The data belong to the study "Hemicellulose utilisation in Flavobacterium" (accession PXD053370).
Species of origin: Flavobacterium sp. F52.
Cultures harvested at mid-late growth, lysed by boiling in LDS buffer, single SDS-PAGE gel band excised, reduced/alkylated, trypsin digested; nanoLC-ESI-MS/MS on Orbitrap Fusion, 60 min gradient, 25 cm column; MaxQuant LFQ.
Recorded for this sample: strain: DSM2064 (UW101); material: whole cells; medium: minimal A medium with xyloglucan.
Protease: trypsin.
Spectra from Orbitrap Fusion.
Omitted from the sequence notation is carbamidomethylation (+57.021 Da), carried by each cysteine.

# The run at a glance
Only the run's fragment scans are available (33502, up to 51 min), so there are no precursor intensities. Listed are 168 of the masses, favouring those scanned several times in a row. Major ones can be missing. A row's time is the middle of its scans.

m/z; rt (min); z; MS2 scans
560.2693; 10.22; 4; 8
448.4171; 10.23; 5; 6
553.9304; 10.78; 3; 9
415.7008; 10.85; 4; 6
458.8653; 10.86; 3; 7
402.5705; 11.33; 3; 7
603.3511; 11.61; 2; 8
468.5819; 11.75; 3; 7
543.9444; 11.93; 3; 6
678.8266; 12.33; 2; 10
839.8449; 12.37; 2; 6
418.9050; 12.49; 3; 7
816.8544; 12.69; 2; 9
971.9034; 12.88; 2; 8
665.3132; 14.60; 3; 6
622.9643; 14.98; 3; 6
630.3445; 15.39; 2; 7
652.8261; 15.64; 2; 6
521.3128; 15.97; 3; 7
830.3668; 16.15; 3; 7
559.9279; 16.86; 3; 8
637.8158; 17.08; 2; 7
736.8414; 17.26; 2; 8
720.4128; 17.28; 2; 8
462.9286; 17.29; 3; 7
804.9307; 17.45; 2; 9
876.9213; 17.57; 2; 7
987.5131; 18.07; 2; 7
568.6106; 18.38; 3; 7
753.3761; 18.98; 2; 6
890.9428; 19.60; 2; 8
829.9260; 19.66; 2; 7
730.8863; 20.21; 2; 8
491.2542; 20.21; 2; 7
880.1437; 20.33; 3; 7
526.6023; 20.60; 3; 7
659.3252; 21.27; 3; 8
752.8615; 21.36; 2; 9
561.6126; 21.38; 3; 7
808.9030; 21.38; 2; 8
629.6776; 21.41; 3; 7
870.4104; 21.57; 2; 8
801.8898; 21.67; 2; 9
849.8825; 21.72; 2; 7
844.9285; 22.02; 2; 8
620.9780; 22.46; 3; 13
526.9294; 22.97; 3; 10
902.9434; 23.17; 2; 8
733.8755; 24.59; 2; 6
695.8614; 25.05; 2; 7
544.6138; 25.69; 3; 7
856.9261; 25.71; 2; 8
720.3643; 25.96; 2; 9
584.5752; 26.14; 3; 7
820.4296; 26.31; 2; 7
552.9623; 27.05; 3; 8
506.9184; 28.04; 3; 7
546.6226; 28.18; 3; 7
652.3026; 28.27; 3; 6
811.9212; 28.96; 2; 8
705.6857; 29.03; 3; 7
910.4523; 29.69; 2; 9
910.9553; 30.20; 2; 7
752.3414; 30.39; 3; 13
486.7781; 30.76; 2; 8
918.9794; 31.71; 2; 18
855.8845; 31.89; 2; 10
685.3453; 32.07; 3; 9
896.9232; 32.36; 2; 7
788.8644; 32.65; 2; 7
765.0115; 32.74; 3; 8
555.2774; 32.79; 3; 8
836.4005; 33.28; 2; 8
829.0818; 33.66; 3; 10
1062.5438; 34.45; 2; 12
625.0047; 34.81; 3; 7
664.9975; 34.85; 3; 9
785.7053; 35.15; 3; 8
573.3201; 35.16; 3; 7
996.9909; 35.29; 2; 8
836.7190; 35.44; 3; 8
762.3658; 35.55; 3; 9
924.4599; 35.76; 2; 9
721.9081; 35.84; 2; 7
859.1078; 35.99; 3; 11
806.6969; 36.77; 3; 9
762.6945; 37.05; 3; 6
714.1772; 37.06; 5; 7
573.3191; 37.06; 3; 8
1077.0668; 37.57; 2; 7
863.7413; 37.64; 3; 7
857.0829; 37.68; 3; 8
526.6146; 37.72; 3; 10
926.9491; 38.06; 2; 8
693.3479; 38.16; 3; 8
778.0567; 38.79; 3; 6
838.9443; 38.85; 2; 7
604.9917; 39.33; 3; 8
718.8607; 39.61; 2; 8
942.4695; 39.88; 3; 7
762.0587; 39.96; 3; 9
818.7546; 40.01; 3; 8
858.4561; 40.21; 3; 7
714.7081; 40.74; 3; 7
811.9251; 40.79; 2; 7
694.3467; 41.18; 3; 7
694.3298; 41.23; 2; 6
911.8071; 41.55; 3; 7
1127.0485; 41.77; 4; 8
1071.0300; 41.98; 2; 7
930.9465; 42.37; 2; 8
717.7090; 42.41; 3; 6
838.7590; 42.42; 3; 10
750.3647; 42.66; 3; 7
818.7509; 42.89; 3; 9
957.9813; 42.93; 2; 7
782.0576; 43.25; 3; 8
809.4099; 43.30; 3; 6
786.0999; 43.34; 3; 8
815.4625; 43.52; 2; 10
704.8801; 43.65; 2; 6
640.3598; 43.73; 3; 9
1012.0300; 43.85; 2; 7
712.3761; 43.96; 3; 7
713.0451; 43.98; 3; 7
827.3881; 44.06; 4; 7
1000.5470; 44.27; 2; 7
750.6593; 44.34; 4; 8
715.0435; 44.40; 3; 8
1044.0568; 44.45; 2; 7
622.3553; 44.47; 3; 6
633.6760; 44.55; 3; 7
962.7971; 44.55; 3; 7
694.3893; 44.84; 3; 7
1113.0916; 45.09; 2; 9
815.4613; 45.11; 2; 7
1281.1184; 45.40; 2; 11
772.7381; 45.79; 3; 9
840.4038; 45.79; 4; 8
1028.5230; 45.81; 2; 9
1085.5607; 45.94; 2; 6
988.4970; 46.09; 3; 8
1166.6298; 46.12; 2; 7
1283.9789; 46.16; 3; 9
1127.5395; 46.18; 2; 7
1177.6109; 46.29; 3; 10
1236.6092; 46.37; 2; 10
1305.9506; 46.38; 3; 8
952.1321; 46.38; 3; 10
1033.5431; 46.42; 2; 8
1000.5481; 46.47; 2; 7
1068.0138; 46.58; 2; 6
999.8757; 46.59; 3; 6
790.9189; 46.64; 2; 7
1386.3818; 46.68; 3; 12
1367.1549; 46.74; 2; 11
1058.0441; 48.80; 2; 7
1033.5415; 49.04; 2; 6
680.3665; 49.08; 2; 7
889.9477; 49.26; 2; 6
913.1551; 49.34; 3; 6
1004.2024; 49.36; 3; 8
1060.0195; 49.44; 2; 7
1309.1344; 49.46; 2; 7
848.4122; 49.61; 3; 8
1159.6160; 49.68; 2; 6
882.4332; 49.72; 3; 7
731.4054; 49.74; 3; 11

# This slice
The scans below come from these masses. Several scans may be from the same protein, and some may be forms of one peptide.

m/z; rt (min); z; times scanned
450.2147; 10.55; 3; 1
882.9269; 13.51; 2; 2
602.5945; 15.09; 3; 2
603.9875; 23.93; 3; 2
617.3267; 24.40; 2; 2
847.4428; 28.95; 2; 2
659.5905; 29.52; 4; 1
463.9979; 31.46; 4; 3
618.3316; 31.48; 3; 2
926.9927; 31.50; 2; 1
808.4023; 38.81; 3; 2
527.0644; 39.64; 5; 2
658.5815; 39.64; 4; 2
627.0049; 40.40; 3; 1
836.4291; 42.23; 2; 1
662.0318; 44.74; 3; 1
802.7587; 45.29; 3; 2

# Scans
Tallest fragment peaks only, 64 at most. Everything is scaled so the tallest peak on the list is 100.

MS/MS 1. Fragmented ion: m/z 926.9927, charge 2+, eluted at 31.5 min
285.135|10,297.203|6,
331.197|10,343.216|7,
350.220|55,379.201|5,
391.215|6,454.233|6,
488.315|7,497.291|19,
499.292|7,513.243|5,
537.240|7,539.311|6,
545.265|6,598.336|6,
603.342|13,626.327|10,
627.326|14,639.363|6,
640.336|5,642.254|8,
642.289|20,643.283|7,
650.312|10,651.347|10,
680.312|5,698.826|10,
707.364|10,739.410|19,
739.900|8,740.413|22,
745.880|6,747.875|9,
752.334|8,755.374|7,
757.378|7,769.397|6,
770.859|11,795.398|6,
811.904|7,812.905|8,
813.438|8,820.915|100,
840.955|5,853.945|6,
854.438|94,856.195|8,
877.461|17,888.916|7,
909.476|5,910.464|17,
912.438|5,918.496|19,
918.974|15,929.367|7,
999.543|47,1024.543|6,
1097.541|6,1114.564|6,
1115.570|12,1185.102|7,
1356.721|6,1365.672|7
Best match: VIHFEIDPAEVDKNVK 99%
Fragment ions: 285.135 internal-HF | 350.220 b3 | 488.315 y4 | 497.291 b4 | 598.336 a5 | 603.342 y5 | 626.327 b5 | 739.410 b6 | 795.398 b14-H2O(2+) | 811.904 y14-H2O(2+) | 813.438 y7-H2O | 820.915 y14(2+) | 853.945 b15(2+) | 854.438 b7 | 877.461 y15(2+) | 918.496 precursor-NH3(2+) | 999.543 y9 | 1097.541 y10-NH3 | 1114.564 y10 | 1356.721 y12 | 1365.672 b12

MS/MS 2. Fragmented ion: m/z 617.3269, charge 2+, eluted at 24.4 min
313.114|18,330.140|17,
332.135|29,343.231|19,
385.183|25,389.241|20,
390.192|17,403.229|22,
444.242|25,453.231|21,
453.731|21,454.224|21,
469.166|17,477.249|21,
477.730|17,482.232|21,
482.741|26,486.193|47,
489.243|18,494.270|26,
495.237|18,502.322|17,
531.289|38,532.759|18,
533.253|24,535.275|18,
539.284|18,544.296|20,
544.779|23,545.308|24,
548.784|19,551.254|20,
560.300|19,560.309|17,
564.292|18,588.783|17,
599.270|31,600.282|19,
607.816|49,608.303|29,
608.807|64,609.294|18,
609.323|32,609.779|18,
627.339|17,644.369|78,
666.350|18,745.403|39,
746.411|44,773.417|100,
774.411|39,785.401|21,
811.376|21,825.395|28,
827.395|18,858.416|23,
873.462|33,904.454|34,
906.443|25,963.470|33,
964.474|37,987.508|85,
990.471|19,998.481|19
Best match: FVNQQDILEK 99%
Fragment ions: 389.241 y3 | 489.243 b4 | 502.322 y4 | 535.275 y9-NH3(2+) | 600.282 b5-NH3 | 608.807 precursor-NH3(2+) | 745.403 y6 | 827.395 b7-H2O | 873.462 y7 | 987.508 y8
Further peaks fit a co-eluting peptide: GTGNMELQLDR, 2+, precursor 617.30. Ions: 330.140 b4 | 403.229 y3 | 531.289 y4 | 644.369 y5 | 773.417 y6 | 904.454 y7

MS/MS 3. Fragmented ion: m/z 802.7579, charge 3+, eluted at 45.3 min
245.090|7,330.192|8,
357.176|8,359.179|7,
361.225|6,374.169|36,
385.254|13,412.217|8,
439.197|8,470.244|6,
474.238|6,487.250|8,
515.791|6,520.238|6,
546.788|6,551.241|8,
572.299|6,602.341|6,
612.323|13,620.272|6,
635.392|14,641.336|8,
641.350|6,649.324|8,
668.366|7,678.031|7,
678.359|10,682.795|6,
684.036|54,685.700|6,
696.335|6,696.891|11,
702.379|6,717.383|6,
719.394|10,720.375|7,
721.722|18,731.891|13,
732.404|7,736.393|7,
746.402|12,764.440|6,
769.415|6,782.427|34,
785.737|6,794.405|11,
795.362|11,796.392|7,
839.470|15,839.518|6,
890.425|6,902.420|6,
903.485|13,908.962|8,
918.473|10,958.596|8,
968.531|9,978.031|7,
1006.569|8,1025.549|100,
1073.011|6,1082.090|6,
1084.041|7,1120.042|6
Best match: ENLPFEITAGISQELEHIPLR 90%
Fragment ions: 357.176 b3 | 374.169 internal-PFE | 385.254 y3 | 487.250 internal-LPFE | 635.392 y5 | 684.036 y18(3+) | 764.440 y6 | 782.427 y14(2+) | 903.485 y16(2+) | 1006.569 y8 | 1025.549 y18(2+) | 1082.090 y19(2+)

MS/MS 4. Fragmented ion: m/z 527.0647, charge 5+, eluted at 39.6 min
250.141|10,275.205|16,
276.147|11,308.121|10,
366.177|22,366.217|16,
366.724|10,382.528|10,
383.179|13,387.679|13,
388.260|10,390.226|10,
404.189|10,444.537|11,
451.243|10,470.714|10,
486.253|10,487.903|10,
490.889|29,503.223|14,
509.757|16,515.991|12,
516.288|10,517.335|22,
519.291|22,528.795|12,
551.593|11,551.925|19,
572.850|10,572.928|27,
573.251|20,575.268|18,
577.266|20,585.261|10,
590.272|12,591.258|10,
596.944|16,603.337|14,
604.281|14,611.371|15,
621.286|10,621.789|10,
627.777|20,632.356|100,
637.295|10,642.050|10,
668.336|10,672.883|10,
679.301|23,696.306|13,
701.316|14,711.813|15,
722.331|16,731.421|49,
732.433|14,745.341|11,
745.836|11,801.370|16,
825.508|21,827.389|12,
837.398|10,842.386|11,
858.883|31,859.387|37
Best match: HDIPM[Oxidation]KDYHTFSLDALVDELKK 90%
Fragment ions: 275.205 y2 | 366.177 b3 | 366.217 y6(2+) | 486.253 internal-DELK | 517.335 y4 | 572.928 b14(3+) | 577.266 b9(2+) | 627.777 b10(2+) | 632.356 y5 | 701.316 b11(2+) | 731.421 y6 | 801.370 b13(2+) | 858.883 b14(2+) | 859.387 b14(2+) 13C

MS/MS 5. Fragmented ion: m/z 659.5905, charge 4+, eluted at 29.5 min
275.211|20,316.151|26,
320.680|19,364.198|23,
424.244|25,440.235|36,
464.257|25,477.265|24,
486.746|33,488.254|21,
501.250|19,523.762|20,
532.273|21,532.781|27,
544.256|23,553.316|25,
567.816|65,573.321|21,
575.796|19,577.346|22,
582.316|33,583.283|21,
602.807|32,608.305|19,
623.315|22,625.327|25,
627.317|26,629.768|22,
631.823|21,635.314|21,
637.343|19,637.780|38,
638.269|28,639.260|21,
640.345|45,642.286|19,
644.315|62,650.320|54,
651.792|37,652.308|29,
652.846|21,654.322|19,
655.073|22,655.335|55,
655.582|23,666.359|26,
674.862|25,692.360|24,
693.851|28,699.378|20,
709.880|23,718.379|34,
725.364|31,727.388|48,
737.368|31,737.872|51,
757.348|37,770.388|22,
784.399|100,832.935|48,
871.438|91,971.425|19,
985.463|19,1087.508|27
Best match: INVHIDKDQVSVSLDTSGSSLHQR 99%
Fragment ions: 316.151 internal-SLD | 320.680 y5(2+) | 364.198 y6(2+) | 440.235 y3 | 464.257 b4 | 486.746 y9(2+) | 523.762 b9-NH3(2+) | 532.273 b9(2+) | 544.256 y10(2+) | 553.316 y4 | 577.346 b5 | 602.807 y22(4+) | 623.315 y5-NH3 | 625.327 b11(2+) | 635.314 y12-H2O(2+) | 640.345 y5 | 644.315 y12(2+) | 655.335 precursor-NH3(4+) | 655.582 precursor-NH3(4+) 13C | 666.359 b12-NH3(2+) | 674.862 b12(2+) | 692.360 b6 | 693.851 y13(2+) | 709.880 b13-NH3(2+) | 718.379 b13(2+) | 727.388 y6 | 737.368 y14(2+) | 737.872 y14(2+) 13C | 770.388 y21(3+) | 784.399 y7 | 871.438 y8 | 1087.508 y10

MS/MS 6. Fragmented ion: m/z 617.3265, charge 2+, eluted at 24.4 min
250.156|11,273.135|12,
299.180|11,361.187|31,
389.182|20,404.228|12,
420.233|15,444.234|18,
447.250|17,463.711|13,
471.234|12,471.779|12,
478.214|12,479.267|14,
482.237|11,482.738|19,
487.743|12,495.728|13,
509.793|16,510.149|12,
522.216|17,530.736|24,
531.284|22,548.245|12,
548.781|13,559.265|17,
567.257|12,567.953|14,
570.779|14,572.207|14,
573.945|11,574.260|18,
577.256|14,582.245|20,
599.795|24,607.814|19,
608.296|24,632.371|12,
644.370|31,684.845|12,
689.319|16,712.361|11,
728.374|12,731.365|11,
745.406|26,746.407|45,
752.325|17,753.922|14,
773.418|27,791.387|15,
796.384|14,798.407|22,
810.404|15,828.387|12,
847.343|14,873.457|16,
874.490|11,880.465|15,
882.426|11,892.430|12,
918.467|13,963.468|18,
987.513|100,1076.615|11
Same precursor as scan 2 and at about the same time. Recurring here: scan 2's y6, y7 and y8.
Best match: FVNQQDILEK 90%
Fragment ions: 361.187 b3 | 471.234 b4-H2O | 728.374 y6-NH3 | 745.406 y6 | 828.387 b7-NH3 | 873.457 y7 | 987.513 y8

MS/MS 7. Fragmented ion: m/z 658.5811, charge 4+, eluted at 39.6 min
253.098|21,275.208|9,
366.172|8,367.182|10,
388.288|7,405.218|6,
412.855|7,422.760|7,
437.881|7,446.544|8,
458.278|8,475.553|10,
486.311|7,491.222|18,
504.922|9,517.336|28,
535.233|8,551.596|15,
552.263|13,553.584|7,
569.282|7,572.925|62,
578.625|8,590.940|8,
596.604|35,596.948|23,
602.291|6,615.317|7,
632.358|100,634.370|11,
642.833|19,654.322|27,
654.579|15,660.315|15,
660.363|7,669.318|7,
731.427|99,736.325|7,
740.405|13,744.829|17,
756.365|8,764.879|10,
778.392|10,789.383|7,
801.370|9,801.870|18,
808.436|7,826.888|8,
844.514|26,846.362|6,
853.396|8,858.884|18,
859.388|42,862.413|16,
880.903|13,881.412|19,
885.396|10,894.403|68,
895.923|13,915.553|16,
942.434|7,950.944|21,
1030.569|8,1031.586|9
Same neutral mass as scan 4, at another charge and at about the same time. Recurring here: that scan's b3, b13(2+), b14(2+), b14(3+), y2, y4, y5 and y6.
Best match: HDIPM[Oxidation]KDYHTFSLDALVDELKK 99%
Fragment ions: 275.208 y2 | 366.172 b3 | 388.288 y3 | 422.760 y7(2+) | 458.278 y8(2+) | 517.336 y4 | 572.925 b14(3+) | 596.604 b15(3+) | 632.358 y5 | 654.322 precursor-NH3(4+) | 731.427 y6 | 736.325 b12-NH3(2+) | 744.829 b12(2+) | 789.383 b7-CH4SO | 801.370 b13(2+) | 801.870 b13(2+) 13C | 808.436 y14(2+) | 844.514 y7 | 853.396 b7 | 858.884 b14(2+) | 885.396 b15-H2O(2+) | 894.403 b15(2+) | 915.553 y8 | 942.434 b16-NH3(2+) | 950.944 b16(2+) | 1030.569 y9

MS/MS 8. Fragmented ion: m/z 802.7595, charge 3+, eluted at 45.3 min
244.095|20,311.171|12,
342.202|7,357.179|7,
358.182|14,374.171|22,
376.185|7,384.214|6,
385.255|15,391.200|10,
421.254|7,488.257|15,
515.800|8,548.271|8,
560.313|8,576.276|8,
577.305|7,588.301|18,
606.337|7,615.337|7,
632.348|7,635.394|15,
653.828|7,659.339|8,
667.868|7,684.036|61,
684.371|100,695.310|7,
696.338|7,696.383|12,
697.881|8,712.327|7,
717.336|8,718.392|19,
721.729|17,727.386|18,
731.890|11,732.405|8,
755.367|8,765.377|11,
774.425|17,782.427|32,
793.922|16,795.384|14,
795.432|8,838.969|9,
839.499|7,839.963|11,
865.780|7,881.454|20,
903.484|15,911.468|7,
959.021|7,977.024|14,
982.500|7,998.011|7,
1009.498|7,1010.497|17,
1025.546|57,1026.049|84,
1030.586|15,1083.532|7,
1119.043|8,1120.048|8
The same precursor as scan 3 and at about the same time. Shared peaks include scan 3's b3, y3, y5, y14(2+), y16(2+), y18(2+) and y18(3+).
Best match: ENLPFEITAGISQELEHIPLR 99%
Fragment ions: 244.095 b2 | 357.179 b3 | 374.171 internal-PFE | 385.255 y3 | 588.301 internal-PFEIT | 635.394 y5 | 659.339 internal-PFEITA | 667.868 y11(2+) | 684.036 y18(3+) | 684.371 y18(3+) 13C | 696.383 y12(2+) | 712.327 b6-H2O | 721.729 y19(3+) | 782.427 y14(2+) | 838.969 y15(2+) | 903.484 y16(2+) | 977.024 y17(2+) | 1025.546 y18(2+) | 1026.049 y18(2+) 13C

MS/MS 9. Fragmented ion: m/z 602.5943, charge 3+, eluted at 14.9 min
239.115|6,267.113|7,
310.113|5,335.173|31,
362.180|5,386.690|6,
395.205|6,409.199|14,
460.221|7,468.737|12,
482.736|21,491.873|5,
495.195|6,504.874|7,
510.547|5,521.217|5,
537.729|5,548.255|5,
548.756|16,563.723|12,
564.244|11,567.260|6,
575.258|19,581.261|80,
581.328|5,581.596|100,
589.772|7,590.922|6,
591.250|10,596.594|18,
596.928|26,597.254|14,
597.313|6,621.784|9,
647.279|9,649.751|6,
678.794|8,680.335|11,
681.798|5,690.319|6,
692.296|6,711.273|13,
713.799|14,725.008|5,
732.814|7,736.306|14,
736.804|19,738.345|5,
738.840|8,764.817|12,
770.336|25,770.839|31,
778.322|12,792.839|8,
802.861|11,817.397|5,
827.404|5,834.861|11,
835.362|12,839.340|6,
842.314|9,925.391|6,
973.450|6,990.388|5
Best match: HELKGDHFMM[Oxidation]NDGMK 98%
Fragment ions: 239.115 a2 | 267.113 b2 | 310.113 internal-GDH | 335.173 y3 | 362.180 b3-H2O | 409.199 b7(2+) | 482.736 b8(2+) | 495.195 y8(2+) | 548.255 b9(2+) | 563.723 y9(2+) | 564.244 y5 | 581.261 precursor-CH4SO(3+) | 581.596 precursor-CH4SO(3+) 13C | 596.594 precursor-H2O(3+) | 596.928 precursor-NH3(3+) | 621.784 b10(2+) | 647.279 y6-CH4SO | 649.751 y11(2+) | 678.794 b11(2+) | 680.335 b6 | 681.798 y12-CH4SO(2+) | 711.273 y6 | 713.799 y12(2+) | 736.306 b12(2+) | 736.804 b12(2+) 13C | 738.345 y13-CH4SO(2+) | 738.840 y13-CH4SO(2+) 13C | 764.817 b13(2+) | 770.336 y13(2+) | 770.839 y13(2+) 13C | 778.322 y7-CH4SO | 802.861 y14-CH4SO(2+) | 817.397 b7 | 834.861 y14(2+) | 835.362 y14(2+) 13C | 842.314 y7 | 925.391 y8-CH4SO

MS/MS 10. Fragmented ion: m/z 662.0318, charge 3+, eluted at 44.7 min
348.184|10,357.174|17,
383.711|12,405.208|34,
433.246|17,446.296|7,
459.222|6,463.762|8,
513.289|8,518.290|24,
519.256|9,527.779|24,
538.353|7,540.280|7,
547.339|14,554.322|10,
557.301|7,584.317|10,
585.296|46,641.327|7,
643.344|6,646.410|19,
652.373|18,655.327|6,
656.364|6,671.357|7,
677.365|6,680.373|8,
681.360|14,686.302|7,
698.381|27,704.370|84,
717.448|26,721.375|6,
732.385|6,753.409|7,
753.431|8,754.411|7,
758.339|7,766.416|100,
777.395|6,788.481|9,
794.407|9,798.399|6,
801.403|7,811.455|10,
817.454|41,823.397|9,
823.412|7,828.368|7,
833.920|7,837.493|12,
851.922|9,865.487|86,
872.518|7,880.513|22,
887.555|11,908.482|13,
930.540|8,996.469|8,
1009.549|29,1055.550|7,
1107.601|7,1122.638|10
Best match: TQNQLILNELLWLGNSK 99%
Fragment ions: 348.184 y3 | 357.174 internal-LNE | 405.208 y4 | 518.290 y5 | 557.301 a5 | 585.296 b5 | 680.373 b6-H2O | 681.360 b6-NH3 | 698.381 b6 | 704.370 y6 | 811.455 b7 | 817.454 y7 | 908.482 b8-NH3 | 930.540 y8

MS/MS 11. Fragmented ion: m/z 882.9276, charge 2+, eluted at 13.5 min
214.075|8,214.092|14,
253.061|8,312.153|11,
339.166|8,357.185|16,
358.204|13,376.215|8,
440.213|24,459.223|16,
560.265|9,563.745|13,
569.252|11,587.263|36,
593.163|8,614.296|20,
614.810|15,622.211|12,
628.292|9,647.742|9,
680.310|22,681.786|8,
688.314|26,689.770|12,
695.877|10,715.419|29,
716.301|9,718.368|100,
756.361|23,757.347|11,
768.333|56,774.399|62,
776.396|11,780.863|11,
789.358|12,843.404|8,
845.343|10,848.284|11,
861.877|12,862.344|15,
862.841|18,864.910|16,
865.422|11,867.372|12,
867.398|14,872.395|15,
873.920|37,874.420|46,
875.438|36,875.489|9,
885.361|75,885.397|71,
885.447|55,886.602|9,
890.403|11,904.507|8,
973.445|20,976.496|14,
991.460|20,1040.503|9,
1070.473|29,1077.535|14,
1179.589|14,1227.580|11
Best match: PASTTETTTTPAETAASK 90%
Fragment ions: 339.166 b4-H2O | 358.204 y4-H2O | 376.215 y4 | 440.213 b5-H2O | 569.252 b6-H2O | 587.263 b6 | 688.314 b7 | 774.399 y8 | 789.358 b8 | 872.395 b9-H2O | 873.920 precursor-H2O(2+) | 874.420 precursor-NH3(2+) | 875.438 y9 | 890.403 b9 | 973.445 b10-H2O | 976.496 y10 | 991.460 b10 | 1070.473 b11-H2O | 1077.535 y11

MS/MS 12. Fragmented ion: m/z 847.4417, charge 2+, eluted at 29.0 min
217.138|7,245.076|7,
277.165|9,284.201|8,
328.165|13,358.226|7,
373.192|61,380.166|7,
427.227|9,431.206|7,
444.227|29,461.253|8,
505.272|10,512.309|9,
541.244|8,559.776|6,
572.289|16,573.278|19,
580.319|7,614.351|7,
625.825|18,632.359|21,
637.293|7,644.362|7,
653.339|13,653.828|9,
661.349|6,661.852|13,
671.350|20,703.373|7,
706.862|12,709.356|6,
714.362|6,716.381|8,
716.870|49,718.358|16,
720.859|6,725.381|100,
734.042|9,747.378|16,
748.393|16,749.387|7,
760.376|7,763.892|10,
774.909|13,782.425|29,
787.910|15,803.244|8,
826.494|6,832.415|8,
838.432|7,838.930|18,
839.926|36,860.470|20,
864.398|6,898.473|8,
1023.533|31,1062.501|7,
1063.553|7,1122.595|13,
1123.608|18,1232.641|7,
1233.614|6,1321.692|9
Best match: MIQAQVYIDKDELK 99%
Fragment ions: 217.138 a2 | 245.076 internal-DE | 373.192 b3 | 427.227 internal-QAQV | 444.227 b4 | 572.289 b5 | 614.351 y5-H2O | 625.825 y10(2+) | 632.359 y5 | 653.339 b11(2+) | 661.349 y11(2+) | 671.350 b6 | 716.381 y12-H2O(2+) | 716.870 y12-NH3(2+) | 725.381 y12(2+) | 747.378 y6 | 838.432 precursor-H2O(2+) | 838.930 precursor-NH3(2+) | 860.470 y7 | 1023.533 y8 | 1122.595 y9 | 1123.608 y9 13C | 1232.641 y10-H2O | 1233.614 y10-NH3 | 1321.692 y11

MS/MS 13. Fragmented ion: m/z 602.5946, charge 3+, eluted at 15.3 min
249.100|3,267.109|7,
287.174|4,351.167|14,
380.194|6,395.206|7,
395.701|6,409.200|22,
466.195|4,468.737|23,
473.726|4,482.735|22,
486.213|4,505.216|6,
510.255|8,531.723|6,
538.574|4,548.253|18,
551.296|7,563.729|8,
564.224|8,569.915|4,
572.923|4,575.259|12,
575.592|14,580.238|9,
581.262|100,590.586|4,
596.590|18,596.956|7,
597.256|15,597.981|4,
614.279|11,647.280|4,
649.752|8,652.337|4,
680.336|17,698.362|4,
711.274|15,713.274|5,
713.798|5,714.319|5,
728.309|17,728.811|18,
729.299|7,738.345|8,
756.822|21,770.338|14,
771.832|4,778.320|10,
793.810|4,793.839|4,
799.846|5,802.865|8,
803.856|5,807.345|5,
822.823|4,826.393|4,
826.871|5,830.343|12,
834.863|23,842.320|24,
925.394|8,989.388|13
The same precursor as scan 9 and at about the same time. A modification may sit on another residue here, which would move the fragments between the two sites. Recurring here: that scan's b9(2+), y6, y7, y9(2+), y11(2+), y12(2+), y13(2+) and y14(2+).
Best match: HELKGDHFMMNDGM[Oxidation]K 99%
Fragment ions: 249.100 b2-H2O | 267.109 b2 | 351.167 y3 | 380.194 b3 | 409.200 b7(2+) | 466.195 y4 | 473.726 b8-H2O(2+) | 482.735 b8(2+) | 548.253 b9(2+) | 563.729 y9(2+) | 580.238 y5 | 581.262 precursor-CH4SO(3+) | 596.590 precursor-H2O(3+) | 647.280 y6-CH4SO | 649.752 y11(2+) | 652.337 a6 | 680.336 b6 | 711.274 y6 | 713.798 y12(2+) | 728.309 b12(2+) | 728.811 b12(2+) 13C | 738.345 y13-CH4SO(2+) | 756.822 b13(2+) | 770.338 y13(2+) | 778.320 y7-CH4SO | 802.865 y14-CH4SO(2+) | 830.343 b14(2+) | 834.863 y14(2+) | 842.320 y7 | 925.394 y8-CH4SO | 989.388 y8

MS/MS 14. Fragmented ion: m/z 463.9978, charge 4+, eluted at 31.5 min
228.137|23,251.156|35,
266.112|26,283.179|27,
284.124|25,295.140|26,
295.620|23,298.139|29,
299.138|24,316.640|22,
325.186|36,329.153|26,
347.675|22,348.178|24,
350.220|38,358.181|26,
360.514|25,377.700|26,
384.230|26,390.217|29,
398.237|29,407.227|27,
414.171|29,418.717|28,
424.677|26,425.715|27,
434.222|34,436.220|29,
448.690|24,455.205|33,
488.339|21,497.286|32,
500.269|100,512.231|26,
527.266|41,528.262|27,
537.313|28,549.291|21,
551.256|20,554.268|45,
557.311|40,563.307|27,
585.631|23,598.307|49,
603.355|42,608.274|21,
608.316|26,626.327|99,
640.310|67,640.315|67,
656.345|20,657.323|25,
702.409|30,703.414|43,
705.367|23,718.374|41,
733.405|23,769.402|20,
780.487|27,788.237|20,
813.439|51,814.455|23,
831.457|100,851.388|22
The same neutral mass as scan 1, in a different charge state and at about the same time. The peaks in common include that scan's b3, b4, b5 and y5.
Best match: VIHFEIDPAEVDKNVK 90%
Fragment ions: 284.124 internal-DPA | 298.139 internal-PAE | 350.220 b3 | 407.227 y7-H2O(2+) | 418.717 b7-H2O(2+) | 497.286 b4 | 500.269 y9(2+) | 512.231 internal-PAEVD | 603.355 y5 | 608.316 b5-H2O | 626.327 b5 | 702.409 y6 | 813.439 y7-H2O | 831.457 y7

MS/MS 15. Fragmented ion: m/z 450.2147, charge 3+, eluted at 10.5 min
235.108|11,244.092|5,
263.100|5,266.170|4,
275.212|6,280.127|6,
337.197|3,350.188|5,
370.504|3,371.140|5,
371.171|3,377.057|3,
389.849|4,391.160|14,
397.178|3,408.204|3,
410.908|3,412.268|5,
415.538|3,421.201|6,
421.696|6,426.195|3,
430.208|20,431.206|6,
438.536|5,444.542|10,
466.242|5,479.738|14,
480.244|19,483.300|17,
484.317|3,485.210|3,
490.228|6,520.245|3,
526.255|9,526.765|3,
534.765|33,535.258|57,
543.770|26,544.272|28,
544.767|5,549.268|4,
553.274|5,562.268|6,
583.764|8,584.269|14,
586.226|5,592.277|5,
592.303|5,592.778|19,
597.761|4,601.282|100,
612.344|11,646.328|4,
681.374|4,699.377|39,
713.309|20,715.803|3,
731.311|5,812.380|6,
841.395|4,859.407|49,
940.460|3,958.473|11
Best match: FDQVCSEAHKK 99%
Fragment ions: 235.108 a2 | 244.092 internal-DQ | 263.100 b2 | 337.197 internal-AHK | 350.188 y6(2+) | 391.160 b3 | 412.268 y3 | 421.201 y7-H2O(2+) | 421.696 y7-NH3(2+) | 430.208 y7(2+) | 444.542 precursor-NH3(3+) | 466.242 internal-EAHK | 479.738 y8(2+) | 483.300 y4 | 490.228 b4 | 534.765 y9-H2O(2+) | 535.258 y9-NH3(2+) | 543.770 y9(2+) | 544.272 y9(2+) 13C | 592.277 y10-H2O(2+) | 601.282 y10(2+) | 612.344 y5 | 681.374 y6-H2O | 699.377 y6 | 841.395 y7-H2O | 859.407 y7 | 940.460 y8-H2O | 958.473 y8

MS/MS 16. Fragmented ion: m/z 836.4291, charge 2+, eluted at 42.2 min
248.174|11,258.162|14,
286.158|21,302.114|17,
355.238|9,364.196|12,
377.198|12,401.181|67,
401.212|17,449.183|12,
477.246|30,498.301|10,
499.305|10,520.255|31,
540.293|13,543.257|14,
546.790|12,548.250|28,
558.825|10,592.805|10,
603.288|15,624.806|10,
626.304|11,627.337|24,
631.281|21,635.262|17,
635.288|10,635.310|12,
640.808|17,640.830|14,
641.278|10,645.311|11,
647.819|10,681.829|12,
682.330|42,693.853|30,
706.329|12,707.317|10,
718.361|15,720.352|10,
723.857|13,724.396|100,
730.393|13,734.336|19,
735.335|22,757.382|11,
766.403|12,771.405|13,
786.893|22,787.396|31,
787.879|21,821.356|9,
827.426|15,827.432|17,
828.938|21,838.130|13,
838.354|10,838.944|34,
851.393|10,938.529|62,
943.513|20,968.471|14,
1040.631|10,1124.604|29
Best match: VWDFWTLPEHITK 99%
Fragment ions: 258.162 a2 | 286.158 b2 | 401.181 b3 | 449.183 internal-WDF | 477.246 internal-LPEH | 498.301 y4 | 520.255 a4 | 548.250 b4 | 627.337 y5 | 635.262 internal-WDFW | 693.853 y11(2+) | 706.329 a5 | 724.396 y6 | 734.336 b5 | 786.893 y12(2+) | 787.396 y12(2+) 13C | 827.426 precursor-H2O(2+) | 938.529 y8 | 1124.604 y9

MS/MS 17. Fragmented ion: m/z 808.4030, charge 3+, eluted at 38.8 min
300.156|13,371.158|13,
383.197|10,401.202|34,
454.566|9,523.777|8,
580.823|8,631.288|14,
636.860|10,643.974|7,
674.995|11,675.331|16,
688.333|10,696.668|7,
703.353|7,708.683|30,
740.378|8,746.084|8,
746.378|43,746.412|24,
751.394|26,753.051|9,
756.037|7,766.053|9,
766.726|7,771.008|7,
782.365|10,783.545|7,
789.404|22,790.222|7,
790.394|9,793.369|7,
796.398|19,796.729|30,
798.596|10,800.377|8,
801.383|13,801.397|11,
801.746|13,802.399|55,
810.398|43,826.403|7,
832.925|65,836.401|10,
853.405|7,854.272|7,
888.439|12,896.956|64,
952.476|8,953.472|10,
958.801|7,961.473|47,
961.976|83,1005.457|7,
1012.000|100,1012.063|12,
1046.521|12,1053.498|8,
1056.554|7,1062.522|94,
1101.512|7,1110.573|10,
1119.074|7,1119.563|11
Best match: GELTTEQYNDLIEKETEAAIR 99%
Fragment ions: 300.156 b3 | 401.202 b4 | 523.777 y9(2+) | 631.288 b6 | 636.860 y11(2+) | 708.683 y18(3+) | 746.378 y19(3+) | 751.394 y13(2+) | 789.404 y7 | 802.399 precursor-H2O(3+) | 832.925 y14(2+) | 888.439 y15-NH3(2+) | 896.956 y15(2+) | 952.476 y16-H2O(2+) | 961.473 y16(2+) | 961.976 y16(2+) 13C | 1012.000 y17(2+) | 1062.522 y18(2+) | 1119.074 y19(2+)

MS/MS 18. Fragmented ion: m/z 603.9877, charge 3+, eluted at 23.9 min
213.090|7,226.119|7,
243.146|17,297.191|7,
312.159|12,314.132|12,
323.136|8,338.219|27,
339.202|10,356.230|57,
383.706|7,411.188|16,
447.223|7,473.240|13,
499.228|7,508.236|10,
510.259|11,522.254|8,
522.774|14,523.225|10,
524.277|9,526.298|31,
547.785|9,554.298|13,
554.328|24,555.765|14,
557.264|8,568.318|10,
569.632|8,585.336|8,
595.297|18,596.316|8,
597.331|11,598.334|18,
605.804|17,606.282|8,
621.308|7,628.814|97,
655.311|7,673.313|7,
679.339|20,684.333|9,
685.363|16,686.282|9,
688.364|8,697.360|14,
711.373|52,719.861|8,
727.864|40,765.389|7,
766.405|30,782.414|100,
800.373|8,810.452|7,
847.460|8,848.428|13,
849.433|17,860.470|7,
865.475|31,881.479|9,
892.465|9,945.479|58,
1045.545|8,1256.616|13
Best match: NKLPTPDVYANAHELK 99%
Fragment ions: 226.119 b2-NH3 | 243.146 b2 | 314.132 internal-TPD | 338.219 b3-H2O | 339.202 b3-NH3 | 356.230 b3 | 383.706 b7(2+) | 411.188 internal-PTPD | 473.240 y8(2+) | 522.774 y9(2+) | 526.298 y4 | 554.328 b5 | 597.331 y5 | 628.814 y11(2+) | 673.313 internal-PTPDVY | 679.339 y12(2+) | 711.373 y6 | 727.864 y13(2+) | 765.389 y7-NH3 | 766.405 b7 | 782.414 y7 | 847.460 b8-H2O | 865.475 b8 | 945.479 y8 | 1256.616 y11

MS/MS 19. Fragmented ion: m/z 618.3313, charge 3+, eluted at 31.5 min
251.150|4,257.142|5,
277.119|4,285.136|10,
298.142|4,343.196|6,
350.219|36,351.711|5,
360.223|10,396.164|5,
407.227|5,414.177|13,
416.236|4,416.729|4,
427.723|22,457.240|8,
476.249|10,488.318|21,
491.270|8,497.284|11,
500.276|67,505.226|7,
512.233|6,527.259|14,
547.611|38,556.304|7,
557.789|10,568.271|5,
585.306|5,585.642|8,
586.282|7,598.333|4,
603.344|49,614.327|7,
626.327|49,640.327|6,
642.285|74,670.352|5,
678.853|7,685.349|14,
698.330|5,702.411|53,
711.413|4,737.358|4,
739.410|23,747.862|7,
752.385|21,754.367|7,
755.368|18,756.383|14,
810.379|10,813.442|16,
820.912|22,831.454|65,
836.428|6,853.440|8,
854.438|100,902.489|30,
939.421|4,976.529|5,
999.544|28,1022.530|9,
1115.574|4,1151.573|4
The same neutral mass as scan 1, at another charge and at about the same time. The peaks in common include that scan's b4, b5, b6, b7, y4, y5, y9 and y14(2+).
Best match: VIHFEIDPAEVDKNVK 99%
Fragment ions: 251.150 internal-IH | 277.119 internal-FE | 285.136 internal-HF | 343.196 y3-NH3 | 350.219 b3 | 351.711 y6(2+) | 360.223 y3 | 396.164 internal-HFE-H2O | 407.227 y7-H2O(2+) | 414.177 internal-HFE | 416.236 y7(2+) | 427.723 b7(2+) | 457.240 internal-VDKN | 476.249 b8(2+) | 488.318 y4 | 491.270 y9-H2O(2+) | 497.284 b4 | 500.276 y9(2+) | 505.226 internal-FEID | 512.233 internal-PAEVD | 527.259 internal-IHFE | 547.611 y14(3+) | 557.789 y10(2+) | 585.306 y15(3+) | 585.642 y15(3+) 13C | 598.333 a5 | 603.344 y5 | 614.327 y11(2+) | 626.327 b5 | 640.327 internal-PAEVDK | 678.853 y12(2+) | 702.411 y6 | 711.413 a6 | 739.410 b6 | 752.385 y13(2+) | 813.442 y7-H2O | 820.912 y14(2+) | 831.454 y7 | 836.428 b7-H2O | 854.438 b7 | 902.489 y8 | 999.544 y9 | 1022.530 b9 | 1151.573 b10

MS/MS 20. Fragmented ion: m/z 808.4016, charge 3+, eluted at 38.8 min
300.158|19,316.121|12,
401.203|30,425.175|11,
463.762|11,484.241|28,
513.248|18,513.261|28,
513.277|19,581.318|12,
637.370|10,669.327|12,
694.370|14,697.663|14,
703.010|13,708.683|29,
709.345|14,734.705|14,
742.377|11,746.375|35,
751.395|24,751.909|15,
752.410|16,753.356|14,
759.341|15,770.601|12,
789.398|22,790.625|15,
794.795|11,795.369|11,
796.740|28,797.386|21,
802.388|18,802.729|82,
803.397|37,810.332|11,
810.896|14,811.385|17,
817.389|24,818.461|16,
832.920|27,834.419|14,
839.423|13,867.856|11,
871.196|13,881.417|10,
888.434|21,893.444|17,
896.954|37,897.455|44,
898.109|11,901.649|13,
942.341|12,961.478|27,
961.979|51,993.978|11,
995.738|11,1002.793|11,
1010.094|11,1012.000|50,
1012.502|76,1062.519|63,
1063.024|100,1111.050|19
The same precursor as scan 17 and at about the same time. The peaks in common include scan 17's y13(2+), y14(2+), y15(2+), y16(2+), y17(2+), y18(2+), y18(3+) and y19(3+).
Best match: GELTTEQYNDLIEKETEAAIR 90%
Fragment ions: 300.158 b3 | 401.203 b4 | 484.241 b5-H2O | 694.370 y12(2+) | 708.683 y18(3+) | 742.377 y13-H2O(2+) | 746.375 y19(3+) | 751.395 y13(2+) | 759.341 b7 | 789.398 y7 | 802.388 precursor-H2O(3+) | 802.729 precursor-NH3(3+) | 832.920 y14(2+) | 888.434 y15-NH3(2+) | 896.954 y15(2+) | 897.455 y15(2+) 13C | 961.478 y16(2+) | 961.979 y16(2+) 13C | 1012.000 y17(2+) | 1012.502 y17(2+) 13C | 1062.519 y18(2+) | 1063.024 y18(2+) 13C

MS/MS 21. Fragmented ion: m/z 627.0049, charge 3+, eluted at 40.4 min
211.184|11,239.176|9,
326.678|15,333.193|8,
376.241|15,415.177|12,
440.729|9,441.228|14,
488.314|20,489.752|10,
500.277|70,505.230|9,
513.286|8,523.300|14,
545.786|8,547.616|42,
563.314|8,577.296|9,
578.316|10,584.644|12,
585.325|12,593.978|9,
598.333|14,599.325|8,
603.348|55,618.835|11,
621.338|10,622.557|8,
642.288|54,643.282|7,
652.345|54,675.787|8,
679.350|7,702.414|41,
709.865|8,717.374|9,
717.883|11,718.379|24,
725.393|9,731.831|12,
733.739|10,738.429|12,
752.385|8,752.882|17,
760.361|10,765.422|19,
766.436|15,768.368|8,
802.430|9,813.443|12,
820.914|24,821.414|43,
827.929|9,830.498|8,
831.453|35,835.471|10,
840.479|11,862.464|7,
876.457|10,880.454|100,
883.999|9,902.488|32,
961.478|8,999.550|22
Against scan 19, this peptide measures about 26.02 Da heavier. The peaks in common include that scan's y6, y7, y8, y9, y9(2+), y13(2+), y14(2+) and y14(3+). Shifted by that mass: scan 19's b3 to 376.241, b4 to 523.300, b5 to 652.345, b6 to 765.422, b7 to 880.454.
Best match: [Delta:H(2)C(2)]-VIHFEIDPAEVDKNVK 80%; or none of these 20%
Fragment ions: 211.184 a2 | 239.176 b2 | 326.678 b5(2+) | 376.241 b3 | 440.729 b7(2+) | 488.314 y4 | 500.277 y9(2+) | 505.230 internal-FEID | 523.300 b4 | 547.616 y14(3+) | 585.325 y5-H2O | 603.348 y5 | 621.338 precursor-NH3(3+) | 652.345 b5 | 702.414 y6 | 752.385 y13(2+) | 765.422 b6 | 813.443 y7-H2O | 820.914 y14(2+) | 821.414 y14(2+) 13C | 831.453 y7 | 880.454 b7 | 902.488 y8 | 999.550 y9

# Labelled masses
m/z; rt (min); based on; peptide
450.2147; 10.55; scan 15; FDQVCSEAHKK
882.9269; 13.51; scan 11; PASTTETTTTPAETAASK
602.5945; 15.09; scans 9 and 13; HELKGDHFMMNDGM[Oxidation]K
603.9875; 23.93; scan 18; NKLPTPDVYANAHELK
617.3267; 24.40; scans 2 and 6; FVNQQDILEK
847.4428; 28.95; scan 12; MIQAQVYIDKDELK
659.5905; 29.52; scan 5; INVHIDKDQVSVSLDTSGSSLHQR
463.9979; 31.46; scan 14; VIHFEIDPAEVDKNVK
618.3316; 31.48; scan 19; VIHFEIDPAEVDKNVK
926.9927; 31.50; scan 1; VIHFEIDPAEVDKNVK
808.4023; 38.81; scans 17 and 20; GELTTEQYNDLIEKETEAAIR
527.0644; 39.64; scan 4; HDIPM[Oxidation]KDYHTFSLDALVDELKK
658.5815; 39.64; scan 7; HDIPM[Oxidation]KDYHTFSLDALVDELKK
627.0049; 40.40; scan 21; [Delta:H(2)C(2)]-VIHFEIDPAEVDKNVK (uncertain)
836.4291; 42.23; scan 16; VWDFWTLPEHITK
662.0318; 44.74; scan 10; TQNQLILNELLWLGNSK
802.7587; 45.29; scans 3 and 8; ENLPFEITAGISQELEHIPLR